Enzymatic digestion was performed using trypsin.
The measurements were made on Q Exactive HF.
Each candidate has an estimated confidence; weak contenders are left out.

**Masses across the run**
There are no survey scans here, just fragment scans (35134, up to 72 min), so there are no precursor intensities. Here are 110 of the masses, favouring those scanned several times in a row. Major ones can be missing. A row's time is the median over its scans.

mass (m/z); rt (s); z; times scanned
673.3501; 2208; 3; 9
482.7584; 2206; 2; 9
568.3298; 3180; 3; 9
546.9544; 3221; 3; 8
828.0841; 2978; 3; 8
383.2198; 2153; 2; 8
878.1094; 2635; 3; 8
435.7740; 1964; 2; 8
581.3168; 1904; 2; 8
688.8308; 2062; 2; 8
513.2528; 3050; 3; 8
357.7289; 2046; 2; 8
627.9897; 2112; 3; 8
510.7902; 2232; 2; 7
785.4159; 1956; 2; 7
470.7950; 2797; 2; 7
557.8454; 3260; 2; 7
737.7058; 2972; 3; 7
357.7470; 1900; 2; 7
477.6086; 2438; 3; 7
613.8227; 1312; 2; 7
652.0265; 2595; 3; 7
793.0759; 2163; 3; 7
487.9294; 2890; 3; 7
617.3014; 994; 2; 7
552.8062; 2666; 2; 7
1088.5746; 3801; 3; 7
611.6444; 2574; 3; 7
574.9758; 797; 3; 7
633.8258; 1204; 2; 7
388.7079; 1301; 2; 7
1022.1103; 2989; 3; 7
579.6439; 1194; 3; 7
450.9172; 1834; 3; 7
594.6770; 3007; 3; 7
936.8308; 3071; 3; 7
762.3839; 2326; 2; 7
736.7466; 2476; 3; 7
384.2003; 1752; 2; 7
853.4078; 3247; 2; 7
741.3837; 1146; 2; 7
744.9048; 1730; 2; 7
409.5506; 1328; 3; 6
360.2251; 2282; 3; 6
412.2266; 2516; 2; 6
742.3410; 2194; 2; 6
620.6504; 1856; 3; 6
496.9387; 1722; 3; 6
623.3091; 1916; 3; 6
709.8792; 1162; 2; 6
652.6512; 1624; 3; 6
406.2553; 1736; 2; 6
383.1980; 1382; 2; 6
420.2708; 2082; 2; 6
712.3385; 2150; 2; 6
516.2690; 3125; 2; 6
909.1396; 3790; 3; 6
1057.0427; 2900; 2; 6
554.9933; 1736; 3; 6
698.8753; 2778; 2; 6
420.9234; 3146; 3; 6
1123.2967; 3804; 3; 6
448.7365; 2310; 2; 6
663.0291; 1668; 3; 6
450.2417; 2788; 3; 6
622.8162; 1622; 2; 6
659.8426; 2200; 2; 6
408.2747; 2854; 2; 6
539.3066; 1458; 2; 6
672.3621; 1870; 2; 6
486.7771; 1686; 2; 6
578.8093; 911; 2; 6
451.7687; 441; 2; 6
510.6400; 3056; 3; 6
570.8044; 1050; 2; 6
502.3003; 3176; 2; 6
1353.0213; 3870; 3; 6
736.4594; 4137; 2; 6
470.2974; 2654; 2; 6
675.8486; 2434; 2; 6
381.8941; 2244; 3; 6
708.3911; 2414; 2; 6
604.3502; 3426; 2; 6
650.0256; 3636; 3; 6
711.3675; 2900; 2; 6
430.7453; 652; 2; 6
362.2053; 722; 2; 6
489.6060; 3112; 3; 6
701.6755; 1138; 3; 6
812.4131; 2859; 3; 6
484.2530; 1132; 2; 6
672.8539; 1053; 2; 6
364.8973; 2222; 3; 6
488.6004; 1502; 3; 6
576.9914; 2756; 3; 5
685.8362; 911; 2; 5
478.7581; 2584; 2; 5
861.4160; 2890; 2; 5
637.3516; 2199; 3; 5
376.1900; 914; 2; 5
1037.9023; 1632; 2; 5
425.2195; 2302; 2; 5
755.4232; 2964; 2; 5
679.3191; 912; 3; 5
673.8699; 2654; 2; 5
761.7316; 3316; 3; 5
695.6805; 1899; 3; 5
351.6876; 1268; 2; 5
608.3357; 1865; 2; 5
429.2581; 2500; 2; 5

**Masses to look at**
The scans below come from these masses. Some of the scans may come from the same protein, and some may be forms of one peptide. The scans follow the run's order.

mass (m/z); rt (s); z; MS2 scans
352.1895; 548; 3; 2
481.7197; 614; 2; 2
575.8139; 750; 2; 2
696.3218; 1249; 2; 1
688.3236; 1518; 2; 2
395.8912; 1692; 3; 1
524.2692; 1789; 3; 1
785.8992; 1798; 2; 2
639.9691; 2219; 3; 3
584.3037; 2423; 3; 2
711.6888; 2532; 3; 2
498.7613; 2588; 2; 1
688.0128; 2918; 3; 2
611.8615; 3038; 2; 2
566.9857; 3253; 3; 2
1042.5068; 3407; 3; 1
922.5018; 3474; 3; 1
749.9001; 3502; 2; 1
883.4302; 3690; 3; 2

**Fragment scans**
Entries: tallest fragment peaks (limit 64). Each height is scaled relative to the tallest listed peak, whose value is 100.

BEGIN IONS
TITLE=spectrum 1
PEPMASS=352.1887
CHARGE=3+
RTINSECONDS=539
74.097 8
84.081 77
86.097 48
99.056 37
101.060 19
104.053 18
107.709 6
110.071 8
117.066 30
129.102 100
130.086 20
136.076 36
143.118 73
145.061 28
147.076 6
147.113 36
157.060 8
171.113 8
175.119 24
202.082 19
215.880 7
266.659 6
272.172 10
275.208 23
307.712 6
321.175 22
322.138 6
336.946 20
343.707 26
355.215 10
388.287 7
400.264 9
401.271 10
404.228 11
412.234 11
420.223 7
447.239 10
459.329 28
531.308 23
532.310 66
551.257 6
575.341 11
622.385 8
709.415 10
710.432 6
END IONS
Peaks accounted for:
- imm(K-NH3), 84.081
- imm(L/I), 86.097
- a2, 117.066
- y1-H2O, 129.102
- y1-NH3, 130.086
- imm(Y), 136.076
- b2, 145.061
- y1, 147.113
- y2, 275.208
- internal SYA, 322.138
- y6^2, 355.215
- y3, 388.287
- y7^2, 412.234
- y8-NH3^2, 447.239
- y4, 459.329
- y5, 622.385
- y6, 709.415
Potential peptides:
- GSSNSYAIKK (prob. 99%)

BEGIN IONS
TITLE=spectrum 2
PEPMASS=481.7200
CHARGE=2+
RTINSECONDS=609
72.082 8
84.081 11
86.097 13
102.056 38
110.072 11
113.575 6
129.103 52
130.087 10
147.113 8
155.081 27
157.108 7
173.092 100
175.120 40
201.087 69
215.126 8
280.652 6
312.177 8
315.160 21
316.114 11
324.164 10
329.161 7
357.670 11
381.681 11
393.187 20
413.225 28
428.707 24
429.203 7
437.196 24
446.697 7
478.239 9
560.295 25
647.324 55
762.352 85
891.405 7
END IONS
Peaks accounted for:
- imm(E), 102.056
- imm(H), 110.072
- y1-H2O, 157.108
- a2, 173.092
- y1, 175.120
- b2, 201.087
- y4^2, 280.652
- y2, 312.177
- y5-H2O^2, 315.160
- b3, 316.114
- y5^2, 324.164
- y6^2, 381.681
- y3, 413.225
- y7-H2O^2, 437.196
- y4, 560.295
- y5, 647.324
- y6, 762.352
- y7, 891.405
Potential peptides:
- AEDSFTHR (prob. 99%)

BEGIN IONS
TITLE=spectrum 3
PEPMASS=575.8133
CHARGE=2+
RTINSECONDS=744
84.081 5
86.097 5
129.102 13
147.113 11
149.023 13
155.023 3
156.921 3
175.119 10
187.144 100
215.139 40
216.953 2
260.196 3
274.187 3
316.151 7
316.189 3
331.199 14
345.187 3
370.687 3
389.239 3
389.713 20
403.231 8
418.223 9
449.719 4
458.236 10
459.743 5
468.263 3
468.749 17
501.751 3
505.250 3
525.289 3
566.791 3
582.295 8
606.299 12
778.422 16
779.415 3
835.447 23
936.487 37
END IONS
Peaks accounted for:
- imm(K-NH3), 84.081
- imm(L/I), 86.097
- y1-H2O, 129.102
- y1, 147.113
- a2, 187.144
- b2, 215.139
- b3, 316.189
- y3, 331.199
- y7^2, 389.713
- y8^2, 418.223
- y9-H2O^2, 459.743
- y4, 468.263
- y9^2, 468.749
- y10^2, 525.289
- y5, 582.295
- y7, 778.422
- y8, 835.447
- y9, 936.487
Potential peptides:
- TLTGPVNHPSK (prob. 99%)

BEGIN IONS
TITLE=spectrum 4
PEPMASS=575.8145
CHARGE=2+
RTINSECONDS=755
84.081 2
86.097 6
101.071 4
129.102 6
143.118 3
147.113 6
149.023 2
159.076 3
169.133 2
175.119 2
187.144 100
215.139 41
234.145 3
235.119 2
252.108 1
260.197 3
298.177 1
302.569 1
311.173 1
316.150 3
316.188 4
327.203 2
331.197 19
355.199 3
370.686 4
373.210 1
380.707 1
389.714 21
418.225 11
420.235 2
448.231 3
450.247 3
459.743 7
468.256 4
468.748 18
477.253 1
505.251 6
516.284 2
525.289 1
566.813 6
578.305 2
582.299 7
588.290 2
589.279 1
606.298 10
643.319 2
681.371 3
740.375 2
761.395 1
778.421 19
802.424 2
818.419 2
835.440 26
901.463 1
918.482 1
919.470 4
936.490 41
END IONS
The same precursor as scan 3 and at about the same time. Shared peaks include that scan's y5, y7, y7^2, y8, y8^2, y9, y9^2 and y10^2.
Peaks accounted for:
- imm(K-NH3), 84.081
- imm(L/I), 86.097
- y1-H2O, 129.102
- y1, 147.113
- internal TG, 159.076
- a2, 187.144
- b2, 215.139
- y2, 234.145
- internal HP, 235.119
- internal NH, 252.108
- b3-H2O, 298.177
- internal PVN, 311.173
- b3, 316.188
- y3, 331.197
- b4-H2O, 355.199
- b4, 373.210
- y7-H2O^2, 380.707
- y7^2, 389.714
- y8^2, 418.225
- internal PVNH, 448.231
- y4-H2O, 450.247
- y9-H2O^2, 459.743
- y4, 468.256
- y9^2, 468.748
- y10-H2O^2, 516.284
- y10^2, 525.289
- p-H2O^2, 566.813
- y5, 582.299
- y6, 681.371
- y7-NH3, 761.395
- y7, 778.421
- b8-H2O, 802.424
- y8-NH3, 818.419
- y8, 835.440
- y9-H2O, 918.482
- y9-NH3, 919.470
- y9, 936.490
Potential peptides:
- TLTGPVNHPSK (prob. 99%)

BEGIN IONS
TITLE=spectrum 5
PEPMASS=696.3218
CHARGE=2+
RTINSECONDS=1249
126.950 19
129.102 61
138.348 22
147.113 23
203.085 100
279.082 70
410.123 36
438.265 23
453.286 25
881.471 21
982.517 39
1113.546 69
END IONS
Peaks accounted for:
- y1-H2O, 129.102
- y1, 147.113
- b2, 279.082
- b3, 410.123
- y3, 438.265
- y8, 881.471
- y9, 982.517
Potential peptides:
- M(+15.99)MMTSGEAVKYK (prob. 55%)
- MM(+15.99)MTSGEAVKYK (prob. 35%)

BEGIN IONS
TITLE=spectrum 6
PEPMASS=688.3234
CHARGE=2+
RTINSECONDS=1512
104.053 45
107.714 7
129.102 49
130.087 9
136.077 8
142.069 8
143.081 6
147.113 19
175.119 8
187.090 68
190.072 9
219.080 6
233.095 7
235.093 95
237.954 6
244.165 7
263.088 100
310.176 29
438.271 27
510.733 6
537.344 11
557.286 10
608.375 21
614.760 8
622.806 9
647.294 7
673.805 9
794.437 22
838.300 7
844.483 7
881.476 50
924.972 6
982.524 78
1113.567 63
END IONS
Peaks accounted for:
- imm(M), 104.053
- y1-H2O, 129.102
- y1-NH3, 130.087
- imm(Y), 136.077
- y1, 147.113
- internal MT, 233.095
- a2, 235.093
- b2, 263.088
- y2, 310.176
- y3, 438.271
- y4, 537.344
- y10^2, 557.286
- y5, 608.375
- y11^2, 622.806
- y7, 794.437
- y8, 881.476
- y9, 982.524
- y10, 1113.567
Potential peptides:
- MMMTSGEAVKYK (prob. 99%)

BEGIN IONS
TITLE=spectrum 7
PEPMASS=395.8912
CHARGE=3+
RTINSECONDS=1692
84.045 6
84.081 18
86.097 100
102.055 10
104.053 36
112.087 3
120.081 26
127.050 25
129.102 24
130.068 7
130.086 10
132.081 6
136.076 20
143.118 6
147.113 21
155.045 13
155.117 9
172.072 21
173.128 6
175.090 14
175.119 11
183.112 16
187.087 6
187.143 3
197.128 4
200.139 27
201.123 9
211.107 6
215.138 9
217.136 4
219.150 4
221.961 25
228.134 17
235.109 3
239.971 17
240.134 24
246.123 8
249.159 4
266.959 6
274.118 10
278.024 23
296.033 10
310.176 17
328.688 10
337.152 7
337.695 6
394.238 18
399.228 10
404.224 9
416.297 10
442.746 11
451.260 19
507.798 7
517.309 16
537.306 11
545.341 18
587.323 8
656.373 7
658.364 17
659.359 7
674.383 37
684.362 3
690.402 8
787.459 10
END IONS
Peaks accounted for:
- imm(E-H2O), 84.045
- imm(K-NH3), 84.081
- imm(L/I), 86.097
- imm(E), 102.055
- y1-H2O, 129.102
- y1-NH3, 130.086
- y1, 147.113
- b2-NH3, 155.045
- b2, 172.072
- y3-NH3^2, 200.139
- y5-H2O^2, 328.688
- y5^2, 337.695
- y6^2, 394.238
- y3, 416.297
- y7-NH3^2, 442.746
- y7^2, 451.260
- y8^2, 507.798
- y4, 545.341
- y5-H2O, 656.373
- y5, 674.383
- y6, 787.459
Potential peptides:
- GNINIEEVR(+14.02)K (prob. 85%)

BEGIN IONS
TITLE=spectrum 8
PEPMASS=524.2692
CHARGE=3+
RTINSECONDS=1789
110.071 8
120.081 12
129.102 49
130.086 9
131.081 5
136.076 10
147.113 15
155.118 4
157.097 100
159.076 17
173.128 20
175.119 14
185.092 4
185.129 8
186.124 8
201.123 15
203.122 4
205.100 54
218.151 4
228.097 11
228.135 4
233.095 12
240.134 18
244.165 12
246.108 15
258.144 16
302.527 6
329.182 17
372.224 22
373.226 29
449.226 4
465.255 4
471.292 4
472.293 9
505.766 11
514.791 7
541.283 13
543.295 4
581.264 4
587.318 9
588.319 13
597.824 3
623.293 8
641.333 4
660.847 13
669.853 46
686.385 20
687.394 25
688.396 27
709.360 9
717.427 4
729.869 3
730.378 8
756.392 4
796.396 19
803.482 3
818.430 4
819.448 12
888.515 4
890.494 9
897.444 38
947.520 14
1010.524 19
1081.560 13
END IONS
Peaks accounted for:
- imm(Y), 136.076
- y1, 175.119
- a2, 205.100
- b2, 233.095
- internal GSL-H2O, 240.134
- internal GSL, 258.144
- internal GSLA, 329.182
- y7^2, 449.226
- y8^2, 505.766
- y9^2, 541.283
- y4, 581.264
- y10^2, 597.824
- y11^2, 641.333
- y12-H2O^2, 660.847
- y12^2, 669.853
- y5, 709.360
- y6, 796.396
- y7, 897.444
- y8, 1010.524
- y9, 1081.560
Potential peptides:
- TMGSLALTSKENYR (prob. 99%)

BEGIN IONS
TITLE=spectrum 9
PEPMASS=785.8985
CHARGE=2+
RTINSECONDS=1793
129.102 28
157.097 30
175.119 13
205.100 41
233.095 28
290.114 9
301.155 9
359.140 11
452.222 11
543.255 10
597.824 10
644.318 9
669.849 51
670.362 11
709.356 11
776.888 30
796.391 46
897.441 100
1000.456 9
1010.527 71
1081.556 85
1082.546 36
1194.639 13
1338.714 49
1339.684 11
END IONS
The same neutral mass as scan 8, in a different charge state and at about the same time. The peaks in common include that scan's y1, y5, y6, y7, y8, y9, y10^2 and y12^2.
Peaks accounted for:
- y1, 175.119
- a2, 205.100
- b2, 233.095
- b3, 290.114
- b4-H2O, 359.140
- y3, 452.222
- b6-H2O, 543.255
- y10^2, 597.824
- y12^2, 669.849
- y5, 709.356
- p-H2O^2, 776.888
- y6, 796.391
- y7, 897.441
- y8, 1010.527
- y9, 1081.556
- y10, 1194.639
- y12, 1338.714
Potential peptides:
- TMGSLALTSKENYR (prob. 99%)

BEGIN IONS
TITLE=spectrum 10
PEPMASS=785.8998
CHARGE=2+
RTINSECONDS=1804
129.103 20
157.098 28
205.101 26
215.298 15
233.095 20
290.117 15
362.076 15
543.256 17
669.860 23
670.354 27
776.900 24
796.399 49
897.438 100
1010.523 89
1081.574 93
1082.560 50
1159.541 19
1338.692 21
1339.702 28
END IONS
Same neutral mass as scan 8, in a different charge state and at about the same time. The peaks in common include scan 8's b2, y6, y7, y8, y9 and y12^2.
Peaks accounted for:
- a2, 205.101
- b2, 233.095
- b3, 290.117
- b6-H2O, 543.256
- y12^2, 669.860
- p-H2O^2, 776.900
- y6, 796.399
- y7, 897.438
- y8, 1010.523
- y9, 1081.574
- y12, 1338.692
- y12 isotope, 1339.702
Potential peptides:
- TMGSLALTSKENYR (prob. 90%)

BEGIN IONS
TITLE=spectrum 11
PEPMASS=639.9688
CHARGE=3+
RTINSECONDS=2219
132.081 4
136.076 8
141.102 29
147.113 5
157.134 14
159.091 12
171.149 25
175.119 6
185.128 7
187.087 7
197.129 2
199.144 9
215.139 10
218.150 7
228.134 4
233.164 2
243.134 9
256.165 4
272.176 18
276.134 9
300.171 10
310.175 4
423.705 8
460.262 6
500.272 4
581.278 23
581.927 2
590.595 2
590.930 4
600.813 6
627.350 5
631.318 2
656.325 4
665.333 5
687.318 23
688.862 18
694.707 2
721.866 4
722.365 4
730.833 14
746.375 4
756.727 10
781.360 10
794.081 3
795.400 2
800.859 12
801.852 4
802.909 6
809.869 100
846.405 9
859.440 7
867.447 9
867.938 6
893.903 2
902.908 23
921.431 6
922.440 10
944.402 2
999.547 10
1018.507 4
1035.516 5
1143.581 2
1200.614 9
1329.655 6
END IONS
Peaks accounted for:
- imm(W), 159.091
- y1, 175.119
- a2, 272.176
- b2, 300.171
- y7^2, 423.705
- y3, 460.262
- y10^2, 581.278
- y12^2, 687.318
- y13^2, 730.833
- y14^2, 781.360
- y15-H2O^2, 800.859
- y15^2, 809.869
- y7, 846.405
- y16-H2O^2, 893.903
- y16^2, 902.908
- y8-NH3, 944.402
Potential peptides:
- IWGTSPDSIDAAEDRER (prob. 99%)

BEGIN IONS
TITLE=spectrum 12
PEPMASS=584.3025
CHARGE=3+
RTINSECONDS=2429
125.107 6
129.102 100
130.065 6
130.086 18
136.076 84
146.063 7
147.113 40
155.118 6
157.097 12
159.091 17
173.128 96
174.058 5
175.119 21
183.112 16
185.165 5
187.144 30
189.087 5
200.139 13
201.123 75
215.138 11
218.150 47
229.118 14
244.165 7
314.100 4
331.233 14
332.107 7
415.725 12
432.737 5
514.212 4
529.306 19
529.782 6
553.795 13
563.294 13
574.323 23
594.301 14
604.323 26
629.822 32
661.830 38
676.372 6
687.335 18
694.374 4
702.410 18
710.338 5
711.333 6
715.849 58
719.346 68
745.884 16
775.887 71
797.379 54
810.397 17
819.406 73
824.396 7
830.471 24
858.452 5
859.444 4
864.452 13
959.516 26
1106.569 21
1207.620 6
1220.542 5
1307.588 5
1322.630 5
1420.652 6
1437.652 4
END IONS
Peaks accounted for: no ion series assigned
Potential peptides: not identified

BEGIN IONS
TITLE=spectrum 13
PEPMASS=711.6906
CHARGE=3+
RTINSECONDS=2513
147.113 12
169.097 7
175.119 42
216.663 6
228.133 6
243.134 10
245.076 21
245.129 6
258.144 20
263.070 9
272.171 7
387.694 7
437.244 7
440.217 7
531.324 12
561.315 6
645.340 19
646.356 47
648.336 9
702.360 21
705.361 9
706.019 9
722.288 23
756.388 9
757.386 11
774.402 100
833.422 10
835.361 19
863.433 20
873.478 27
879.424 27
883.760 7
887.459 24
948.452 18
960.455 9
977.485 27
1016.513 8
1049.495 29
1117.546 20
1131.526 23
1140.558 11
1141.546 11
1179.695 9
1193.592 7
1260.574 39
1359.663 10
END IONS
Peaks accounted for:
- b2-NH3, 169.097
- y1, 175.119
- internal VQ, 228.133
- internal LE, 243.134
- internal ED, 245.076
- b7^2, 387.694
- y7^2, 437.244
- y4, 531.324
- b6, 645.340
- y5, 646.356
- p-NH3^3, 706.019
- y6-H2O, 756.388
- y6-NH3, 757.386
- y6, 774.402
- y7, 873.478
- b8, 887.459
- b9, 1016.513
- y9, 1117.546
- b10, 1131.526
- b11, 1260.574
- b12, 1359.663
Potential peptides:
- KGMSQLELEDQ(+0.98)VQDDLKR (prob. 98%)

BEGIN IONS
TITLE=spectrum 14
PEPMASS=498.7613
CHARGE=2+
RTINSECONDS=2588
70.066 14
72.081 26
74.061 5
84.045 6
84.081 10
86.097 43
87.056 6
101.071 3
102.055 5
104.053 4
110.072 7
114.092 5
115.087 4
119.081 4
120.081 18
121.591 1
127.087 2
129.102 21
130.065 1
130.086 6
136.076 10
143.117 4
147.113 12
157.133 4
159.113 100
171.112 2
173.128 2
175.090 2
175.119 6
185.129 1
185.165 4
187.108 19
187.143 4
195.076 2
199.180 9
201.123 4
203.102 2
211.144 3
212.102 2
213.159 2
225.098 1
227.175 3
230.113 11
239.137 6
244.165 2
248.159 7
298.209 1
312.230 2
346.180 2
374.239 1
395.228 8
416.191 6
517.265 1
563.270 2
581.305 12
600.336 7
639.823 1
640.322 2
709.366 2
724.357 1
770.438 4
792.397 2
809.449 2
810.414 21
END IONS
Peaks accounted for:
- imm(V), 72.081
- imm(T), 74.061
- imm(Q-NH3), 84.045
- imm(K-NH3), 84.081
- imm(Q), 101.071
- imm(F), 120.081
- y1-H2O, 129.102
- y1-NH3, 130.086
- y1, 147.113
- a2, 159.113
- internal VT-CO, 173.128
- b2, 187.108
- internal VT, 201.123
- internal TQ-H2O, 212.102
- internal TQ, 230.113
- y2, 248.159
- y5-H2O^2, 346.180
- y3, 395.228
- internal TQW, 416.191
- y4, 581.305
- y5, 709.366
- y6-H2O, 792.397
- y6, 810.414
Potential peptides:
- SVTQWFTK (prob. 99%)

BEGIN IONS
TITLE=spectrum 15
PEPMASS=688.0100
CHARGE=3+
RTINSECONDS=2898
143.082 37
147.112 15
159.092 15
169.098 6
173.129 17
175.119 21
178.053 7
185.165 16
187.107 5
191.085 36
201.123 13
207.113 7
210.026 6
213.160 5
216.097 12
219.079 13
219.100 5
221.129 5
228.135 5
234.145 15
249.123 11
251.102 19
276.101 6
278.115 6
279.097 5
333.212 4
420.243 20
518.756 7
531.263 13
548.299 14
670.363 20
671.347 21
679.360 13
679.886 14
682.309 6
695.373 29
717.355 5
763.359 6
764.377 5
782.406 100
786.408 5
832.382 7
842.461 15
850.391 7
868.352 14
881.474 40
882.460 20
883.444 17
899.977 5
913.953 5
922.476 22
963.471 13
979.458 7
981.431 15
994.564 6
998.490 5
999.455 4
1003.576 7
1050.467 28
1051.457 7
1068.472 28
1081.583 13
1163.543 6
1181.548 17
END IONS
Peaks accounted for:
- y1, 147.112
- y2, 234.145
- internal GYG, 278.115
- y3, 333.212
- y4, 420.243
- y5, 548.299
- y6, 695.373
- y7, 782.406
- y8, 881.474
- y9, 994.564
- b10-H2O, 1050.467
- b10-NH3, 1051.457
- b10, 1068.472
- b11-H2O, 1163.543
- b11, 1181.548
Potential peptides:
- SM(+15.99)GYGEKDLALVSFQSVSK (prob. 99%)

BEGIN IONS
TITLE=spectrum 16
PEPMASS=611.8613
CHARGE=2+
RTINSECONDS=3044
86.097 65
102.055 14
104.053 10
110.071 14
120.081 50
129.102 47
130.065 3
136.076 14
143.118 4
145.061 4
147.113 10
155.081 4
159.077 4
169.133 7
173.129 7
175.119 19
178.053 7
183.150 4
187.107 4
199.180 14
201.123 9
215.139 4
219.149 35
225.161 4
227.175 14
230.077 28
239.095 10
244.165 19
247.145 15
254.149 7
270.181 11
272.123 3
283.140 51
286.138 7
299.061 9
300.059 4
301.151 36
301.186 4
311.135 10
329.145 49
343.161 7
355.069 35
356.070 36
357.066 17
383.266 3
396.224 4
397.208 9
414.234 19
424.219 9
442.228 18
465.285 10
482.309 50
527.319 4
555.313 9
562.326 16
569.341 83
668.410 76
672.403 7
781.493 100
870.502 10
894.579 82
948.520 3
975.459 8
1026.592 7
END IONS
Peaks accounted for:
- imm(L/I), 86.097
- a2, 145.061
- y1, 175.119
- internal VS, 187.107
- internal IL-CO, 199.180
- internal IL, 227.175
- b3, 230.077
- internal GVI, 270.181
- internal DGV, 272.123
- a4, 301.151
- b4-H2O, 311.135
- b4, 329.145
- internal GVIL, 383.266
- a5, 414.234
- b5-H2O, 424.219
- b5, 442.228
- y4-NH3, 465.285
- y4, 482.309
- a6, 527.319
- b6, 555.313
- y5, 569.341
- y6, 668.410
- y7, 781.493
- y8, 894.579
Potential peptides:
- GDGVILVSPPLR (prob. 99%)

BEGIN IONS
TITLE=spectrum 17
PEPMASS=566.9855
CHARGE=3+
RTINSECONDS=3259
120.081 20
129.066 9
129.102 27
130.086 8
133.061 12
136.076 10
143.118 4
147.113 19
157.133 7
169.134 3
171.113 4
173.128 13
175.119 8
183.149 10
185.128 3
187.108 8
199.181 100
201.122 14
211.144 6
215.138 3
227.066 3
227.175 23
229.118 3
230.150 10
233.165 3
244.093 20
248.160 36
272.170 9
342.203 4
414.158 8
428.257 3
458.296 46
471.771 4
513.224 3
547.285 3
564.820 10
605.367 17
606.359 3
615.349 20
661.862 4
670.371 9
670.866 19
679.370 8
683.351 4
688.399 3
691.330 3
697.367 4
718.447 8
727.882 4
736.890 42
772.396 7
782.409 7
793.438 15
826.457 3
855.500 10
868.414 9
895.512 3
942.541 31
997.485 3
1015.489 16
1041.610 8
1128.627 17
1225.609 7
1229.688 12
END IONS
Peaks accounted for:
- imm(F), 120.081
- y1-H2O, 129.102
- y1-NH3, 130.086
- y1, 147.113
- internal VT-CO, 173.128
- internal PI-CO, 183.149
- internal SV, 187.108
- a2, 199.181
- internal VT, 201.122
- internal PI, 211.144
- internal IT, 215.138
- b2, 227.175
- internal LD, 229.118
- y2-H2O, 230.150
- internal DQ, 244.093
- y2, 248.160
- b3, 342.203
- y7^2, 428.257
- y4, 458.296
- y5, 605.367
- y11^2, 615.349
- y12-H2O^2, 670.371
- y12-NH3^2, 670.866
- y12^2, 679.370
- y6, 718.447
- y13-H2O^2, 727.882
- y13^2, 736.890
- y14^2, 793.438
- y7, 855.500
- y11, 1229.688
Potential peptides:
- LLDQSSVTHLFPITK (prob. 99%)

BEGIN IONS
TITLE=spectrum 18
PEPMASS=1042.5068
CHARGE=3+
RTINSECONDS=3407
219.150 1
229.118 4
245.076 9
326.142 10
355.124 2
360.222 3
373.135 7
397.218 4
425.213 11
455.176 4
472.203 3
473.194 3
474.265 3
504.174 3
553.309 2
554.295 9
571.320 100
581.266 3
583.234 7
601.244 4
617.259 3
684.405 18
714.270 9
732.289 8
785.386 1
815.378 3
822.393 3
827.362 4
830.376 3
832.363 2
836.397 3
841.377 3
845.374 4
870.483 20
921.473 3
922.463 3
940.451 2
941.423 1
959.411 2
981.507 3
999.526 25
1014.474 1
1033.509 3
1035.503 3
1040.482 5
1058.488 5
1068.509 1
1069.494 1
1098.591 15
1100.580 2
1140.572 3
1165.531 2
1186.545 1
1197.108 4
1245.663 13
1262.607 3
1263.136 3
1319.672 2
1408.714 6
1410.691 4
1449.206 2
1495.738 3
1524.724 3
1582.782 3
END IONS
Peaks accounted for:
- b2, 229.118
- internal DE, 245.076
- internal DEQ-H2O, 355.124
- y3, 360.222
- internal DEQ, 373.135
- internal PNNV, 425.213
- b4-H2O, 455.176
- internal VDEQ, 472.203
- b4, 473.194
- y4, 474.265
- internal DEQM, 504.174
- y5-NH3, 554.295
- y5, 571.320
- b5-H2O, 583.234
- b5, 601.244
- y6, 684.405
- b6-H2O, 714.270
- b6, 732.289
- b14^2, 815.378
- b7-H2O, 827.362
- b7, 845.374
- y7, 870.483
- b8, 959.411
- y8-H2O, 981.507
- y8, 999.526
- b9-H2O, 1040.482
- b9, 1058.488
- y9, 1098.591
- y19^2, 1140.572
- b10, 1186.545
- y20^2, 1197.108
- y10, 1245.663
- y11, 1408.714
- b12-H2O, 1410.691
- y12, 1495.738
- b13-H2O, 1524.724
- y13, 1582.782
Potential peptides:
- EVDEQMINVQNKNSSYFVEWIPNNVK picked at isotope +1 (prob. 50%)
- EVDEQMLNVQNKNSSYFVEWIPNNVK picked at isotope +1 (prob. 50%)

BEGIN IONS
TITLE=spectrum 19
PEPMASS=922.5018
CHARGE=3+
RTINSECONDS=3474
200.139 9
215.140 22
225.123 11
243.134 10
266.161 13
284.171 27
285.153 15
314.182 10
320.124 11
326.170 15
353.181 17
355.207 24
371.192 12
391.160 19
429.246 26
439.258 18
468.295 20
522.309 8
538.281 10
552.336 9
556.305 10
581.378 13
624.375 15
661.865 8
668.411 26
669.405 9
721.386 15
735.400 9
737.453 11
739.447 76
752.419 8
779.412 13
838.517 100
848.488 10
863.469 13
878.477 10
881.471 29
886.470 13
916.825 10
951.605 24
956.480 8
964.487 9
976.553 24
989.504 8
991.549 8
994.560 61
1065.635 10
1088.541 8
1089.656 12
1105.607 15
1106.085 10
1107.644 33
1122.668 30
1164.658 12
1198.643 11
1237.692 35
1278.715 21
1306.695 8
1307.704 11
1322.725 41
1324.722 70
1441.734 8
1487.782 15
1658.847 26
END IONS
Peaks accounted for:
- a2, 215.140
- b2-H2O, 225.123
- b2, 243.134
- y2-H2O, 266.161
- y2, 284.171
- internal QGK, 314.182
- internal PDL, 326.170
- b3-H2O, 353.181
- y3, 355.207
- b3, 371.192
- internal PDLI, 439.258
- y4, 468.295
- internal PDLII, 552.336
- b5, 556.305
- y5, 581.378
- y6, 668.411
- b13^2, 721.386
- y14-H2O^2, 735.400
- y7, 739.447
- y8, 838.517
- b8-H2O, 863.469
- b8, 881.471
- y17^2, 886.470
- p-NH3^3, 916.825
- y9, 951.605
- b18^2, 964.487
- b9-H2O, 976.553
- b9, 994.560
- y10, 1065.635
- y21^2, 1105.607
- b10, 1107.644
- y11, 1122.668
- b11, 1164.658
- y12, 1237.692
- b12, 1278.715
- y13-H2O, 1306.695
- y13-NH3, 1307.704
- y13, 1324.722
- y14, 1487.782
- y16, 1658.847
Potential peptides:
- ELQGKPDLIIGNYSDGNIVASLLAHK (prob. 70%)
- ELQGKPDLIIGNYSDGNLVASLLAHK (prob. 30%)

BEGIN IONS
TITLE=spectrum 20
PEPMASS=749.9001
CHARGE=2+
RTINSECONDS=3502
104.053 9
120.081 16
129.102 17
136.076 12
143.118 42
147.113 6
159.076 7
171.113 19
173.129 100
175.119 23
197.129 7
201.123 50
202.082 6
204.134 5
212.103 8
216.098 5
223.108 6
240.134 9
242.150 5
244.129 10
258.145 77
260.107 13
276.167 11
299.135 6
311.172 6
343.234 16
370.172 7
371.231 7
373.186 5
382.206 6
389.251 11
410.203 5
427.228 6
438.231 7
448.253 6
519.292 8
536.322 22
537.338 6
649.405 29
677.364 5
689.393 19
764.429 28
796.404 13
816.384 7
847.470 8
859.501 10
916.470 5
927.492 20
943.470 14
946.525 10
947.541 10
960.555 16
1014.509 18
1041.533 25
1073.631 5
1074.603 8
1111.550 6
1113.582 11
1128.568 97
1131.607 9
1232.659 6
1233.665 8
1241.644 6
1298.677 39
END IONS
Peaks accounted for: no ion series assigned
Potential peptides: unknown

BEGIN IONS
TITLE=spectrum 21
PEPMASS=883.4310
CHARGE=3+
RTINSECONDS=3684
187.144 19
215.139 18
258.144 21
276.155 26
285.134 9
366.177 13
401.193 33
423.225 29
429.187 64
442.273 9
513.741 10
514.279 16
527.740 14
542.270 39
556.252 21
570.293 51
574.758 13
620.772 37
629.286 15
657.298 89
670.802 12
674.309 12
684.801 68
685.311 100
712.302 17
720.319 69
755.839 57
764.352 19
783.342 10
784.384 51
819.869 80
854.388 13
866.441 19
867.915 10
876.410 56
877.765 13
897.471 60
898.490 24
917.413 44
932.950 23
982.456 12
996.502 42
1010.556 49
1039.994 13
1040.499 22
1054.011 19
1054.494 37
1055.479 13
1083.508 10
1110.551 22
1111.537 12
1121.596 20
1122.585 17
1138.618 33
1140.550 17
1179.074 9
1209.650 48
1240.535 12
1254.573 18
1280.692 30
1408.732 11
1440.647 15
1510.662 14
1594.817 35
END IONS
Peaks accounted for:
- y2-H2O, 258.144
- y2, 276.155
- internal FH, 285.134
- internal HID, 366.177
- a4, 401.193
- y3, 423.225
- b4, 429.187
- a5, 514.279
- b9^2, 527.740
- b5, 542.270
- b10^2, 556.252
- y4, 570.293
- b11^2, 620.772
- b6, 657.298
- b12^2, 684.801
- y5, 685.311
- internal PYHGEQ, 712.302
- b13^2, 720.319
- b14^2, 755.839
- y6, 784.384
- b15^2, 819.869
- y15^2, 866.441
- b16^2, 876.410
- p-NH3^3, 877.765
- y7, 897.471
- b8, 917.413
- b17^2, 932.950
- y17^2, 996.502
- y8, 1010.556
- b19^2, 1039.994
- b19^2 isotope, 1040.499
- y18^2, 1054.011
- y19^2, 1110.551
- y9-NH3, 1121.596
- y9, 1138.618
- y20^2, 1179.074
- y10, 1209.650
- b11, 1240.535
- y11, 1280.692
- y12, 1408.732
- b14, 1510.662
- y14, 1594.817
Potential peptides:
- SGFHIDPYHGEQAAQLLVDFFEK (prob. 99%)

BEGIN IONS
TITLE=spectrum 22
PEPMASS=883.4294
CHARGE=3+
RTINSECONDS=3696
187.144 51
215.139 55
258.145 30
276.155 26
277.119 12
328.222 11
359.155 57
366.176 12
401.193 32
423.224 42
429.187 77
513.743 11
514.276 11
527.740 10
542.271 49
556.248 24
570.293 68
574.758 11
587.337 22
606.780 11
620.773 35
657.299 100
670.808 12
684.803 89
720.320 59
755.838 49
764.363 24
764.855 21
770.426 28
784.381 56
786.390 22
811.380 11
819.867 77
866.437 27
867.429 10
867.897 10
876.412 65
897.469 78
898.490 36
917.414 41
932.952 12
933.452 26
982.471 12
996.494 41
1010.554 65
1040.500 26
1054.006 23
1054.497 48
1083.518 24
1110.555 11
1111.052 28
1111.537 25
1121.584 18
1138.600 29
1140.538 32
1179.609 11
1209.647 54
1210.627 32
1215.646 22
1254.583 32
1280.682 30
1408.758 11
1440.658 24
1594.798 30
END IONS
Same precursor as scan 21 and at about the same time. Shared peaks include scan 21's y10, y11, y12, y14, y15^2, y17^2, y18^2 and y19^2.
Peaks accounted for:
- y2-H2O, 258.145
- y2, 276.155
- internal FE, 277.119
- internal HID, 366.176
- a4, 401.193
- y3, 423.224
- b4, 429.187
- a5, 514.276
- b9^2, 527.740
- b5, 542.271
- b10^2, 556.248
- y4, 570.293
- b11^2, 620.773
- b6, 657.299
- b12^2, 684.803
- b13^2, 720.320
- b14^2, 755.838
- y6, 784.381
- y20^3, 786.390
- b15^2, 819.867
- y15^2, 866.437
- b16-NH3^2, 867.897
- b16^2, 876.412
- y7, 897.469
- b8, 917.414
- b17^2, 932.952
- b17^2 isotope, 933.452
- y17^2, 996.494
- y8, 1010.554
- y18^2, 1054.006
- y19^2, 1110.555
- y19^2 isotope, 1111.052
- y9-NH3, 1121.584
- y9, 1138.600
- y10, 1209.647
- y11, 1280.682
- y12, 1408.758
- y14, 1594.798
Potential peptides:
- SGFHIDPYHGEQAAQLLVDFFEK (prob. 99%)

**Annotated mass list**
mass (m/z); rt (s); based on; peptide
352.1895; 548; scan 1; GSSNSYAIKK
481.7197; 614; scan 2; AEDSFTHR
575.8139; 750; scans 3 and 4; TLTGPVNHPSK
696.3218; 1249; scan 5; M(+15.99)MMTSGEAVKYK (site uncertain)
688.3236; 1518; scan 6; MMMTSGEAVKYK
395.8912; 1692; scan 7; GNINIEEVR(+14.02)K
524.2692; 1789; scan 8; TMGSLALTSKENYR
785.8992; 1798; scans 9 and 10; TMGSLALTSKENYR
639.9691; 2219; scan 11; IWGTSPDSIDAAEDRER
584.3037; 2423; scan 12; not assigned
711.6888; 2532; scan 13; KGMSQLELEDQ(+0.98)VQDDLKR
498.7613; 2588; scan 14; SVTQWFTK
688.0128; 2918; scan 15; SM(+15.99)GYGEKDLALVSFQSVSK
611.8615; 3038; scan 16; GDGVILVSPPLR
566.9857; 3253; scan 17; LLDQSSVTHLFPITK
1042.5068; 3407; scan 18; EVDEQMINVQNKNSSYFVEWIPNNVK picked at isotope +1 (I or L uncertain)
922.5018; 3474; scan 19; ELQGKPDLIIGNYSDGNIVASLLAHK (I or L uncertain)
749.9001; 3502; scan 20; not assigned
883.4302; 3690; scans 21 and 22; SGFHIDPYHGEQAAQLLVDFFEK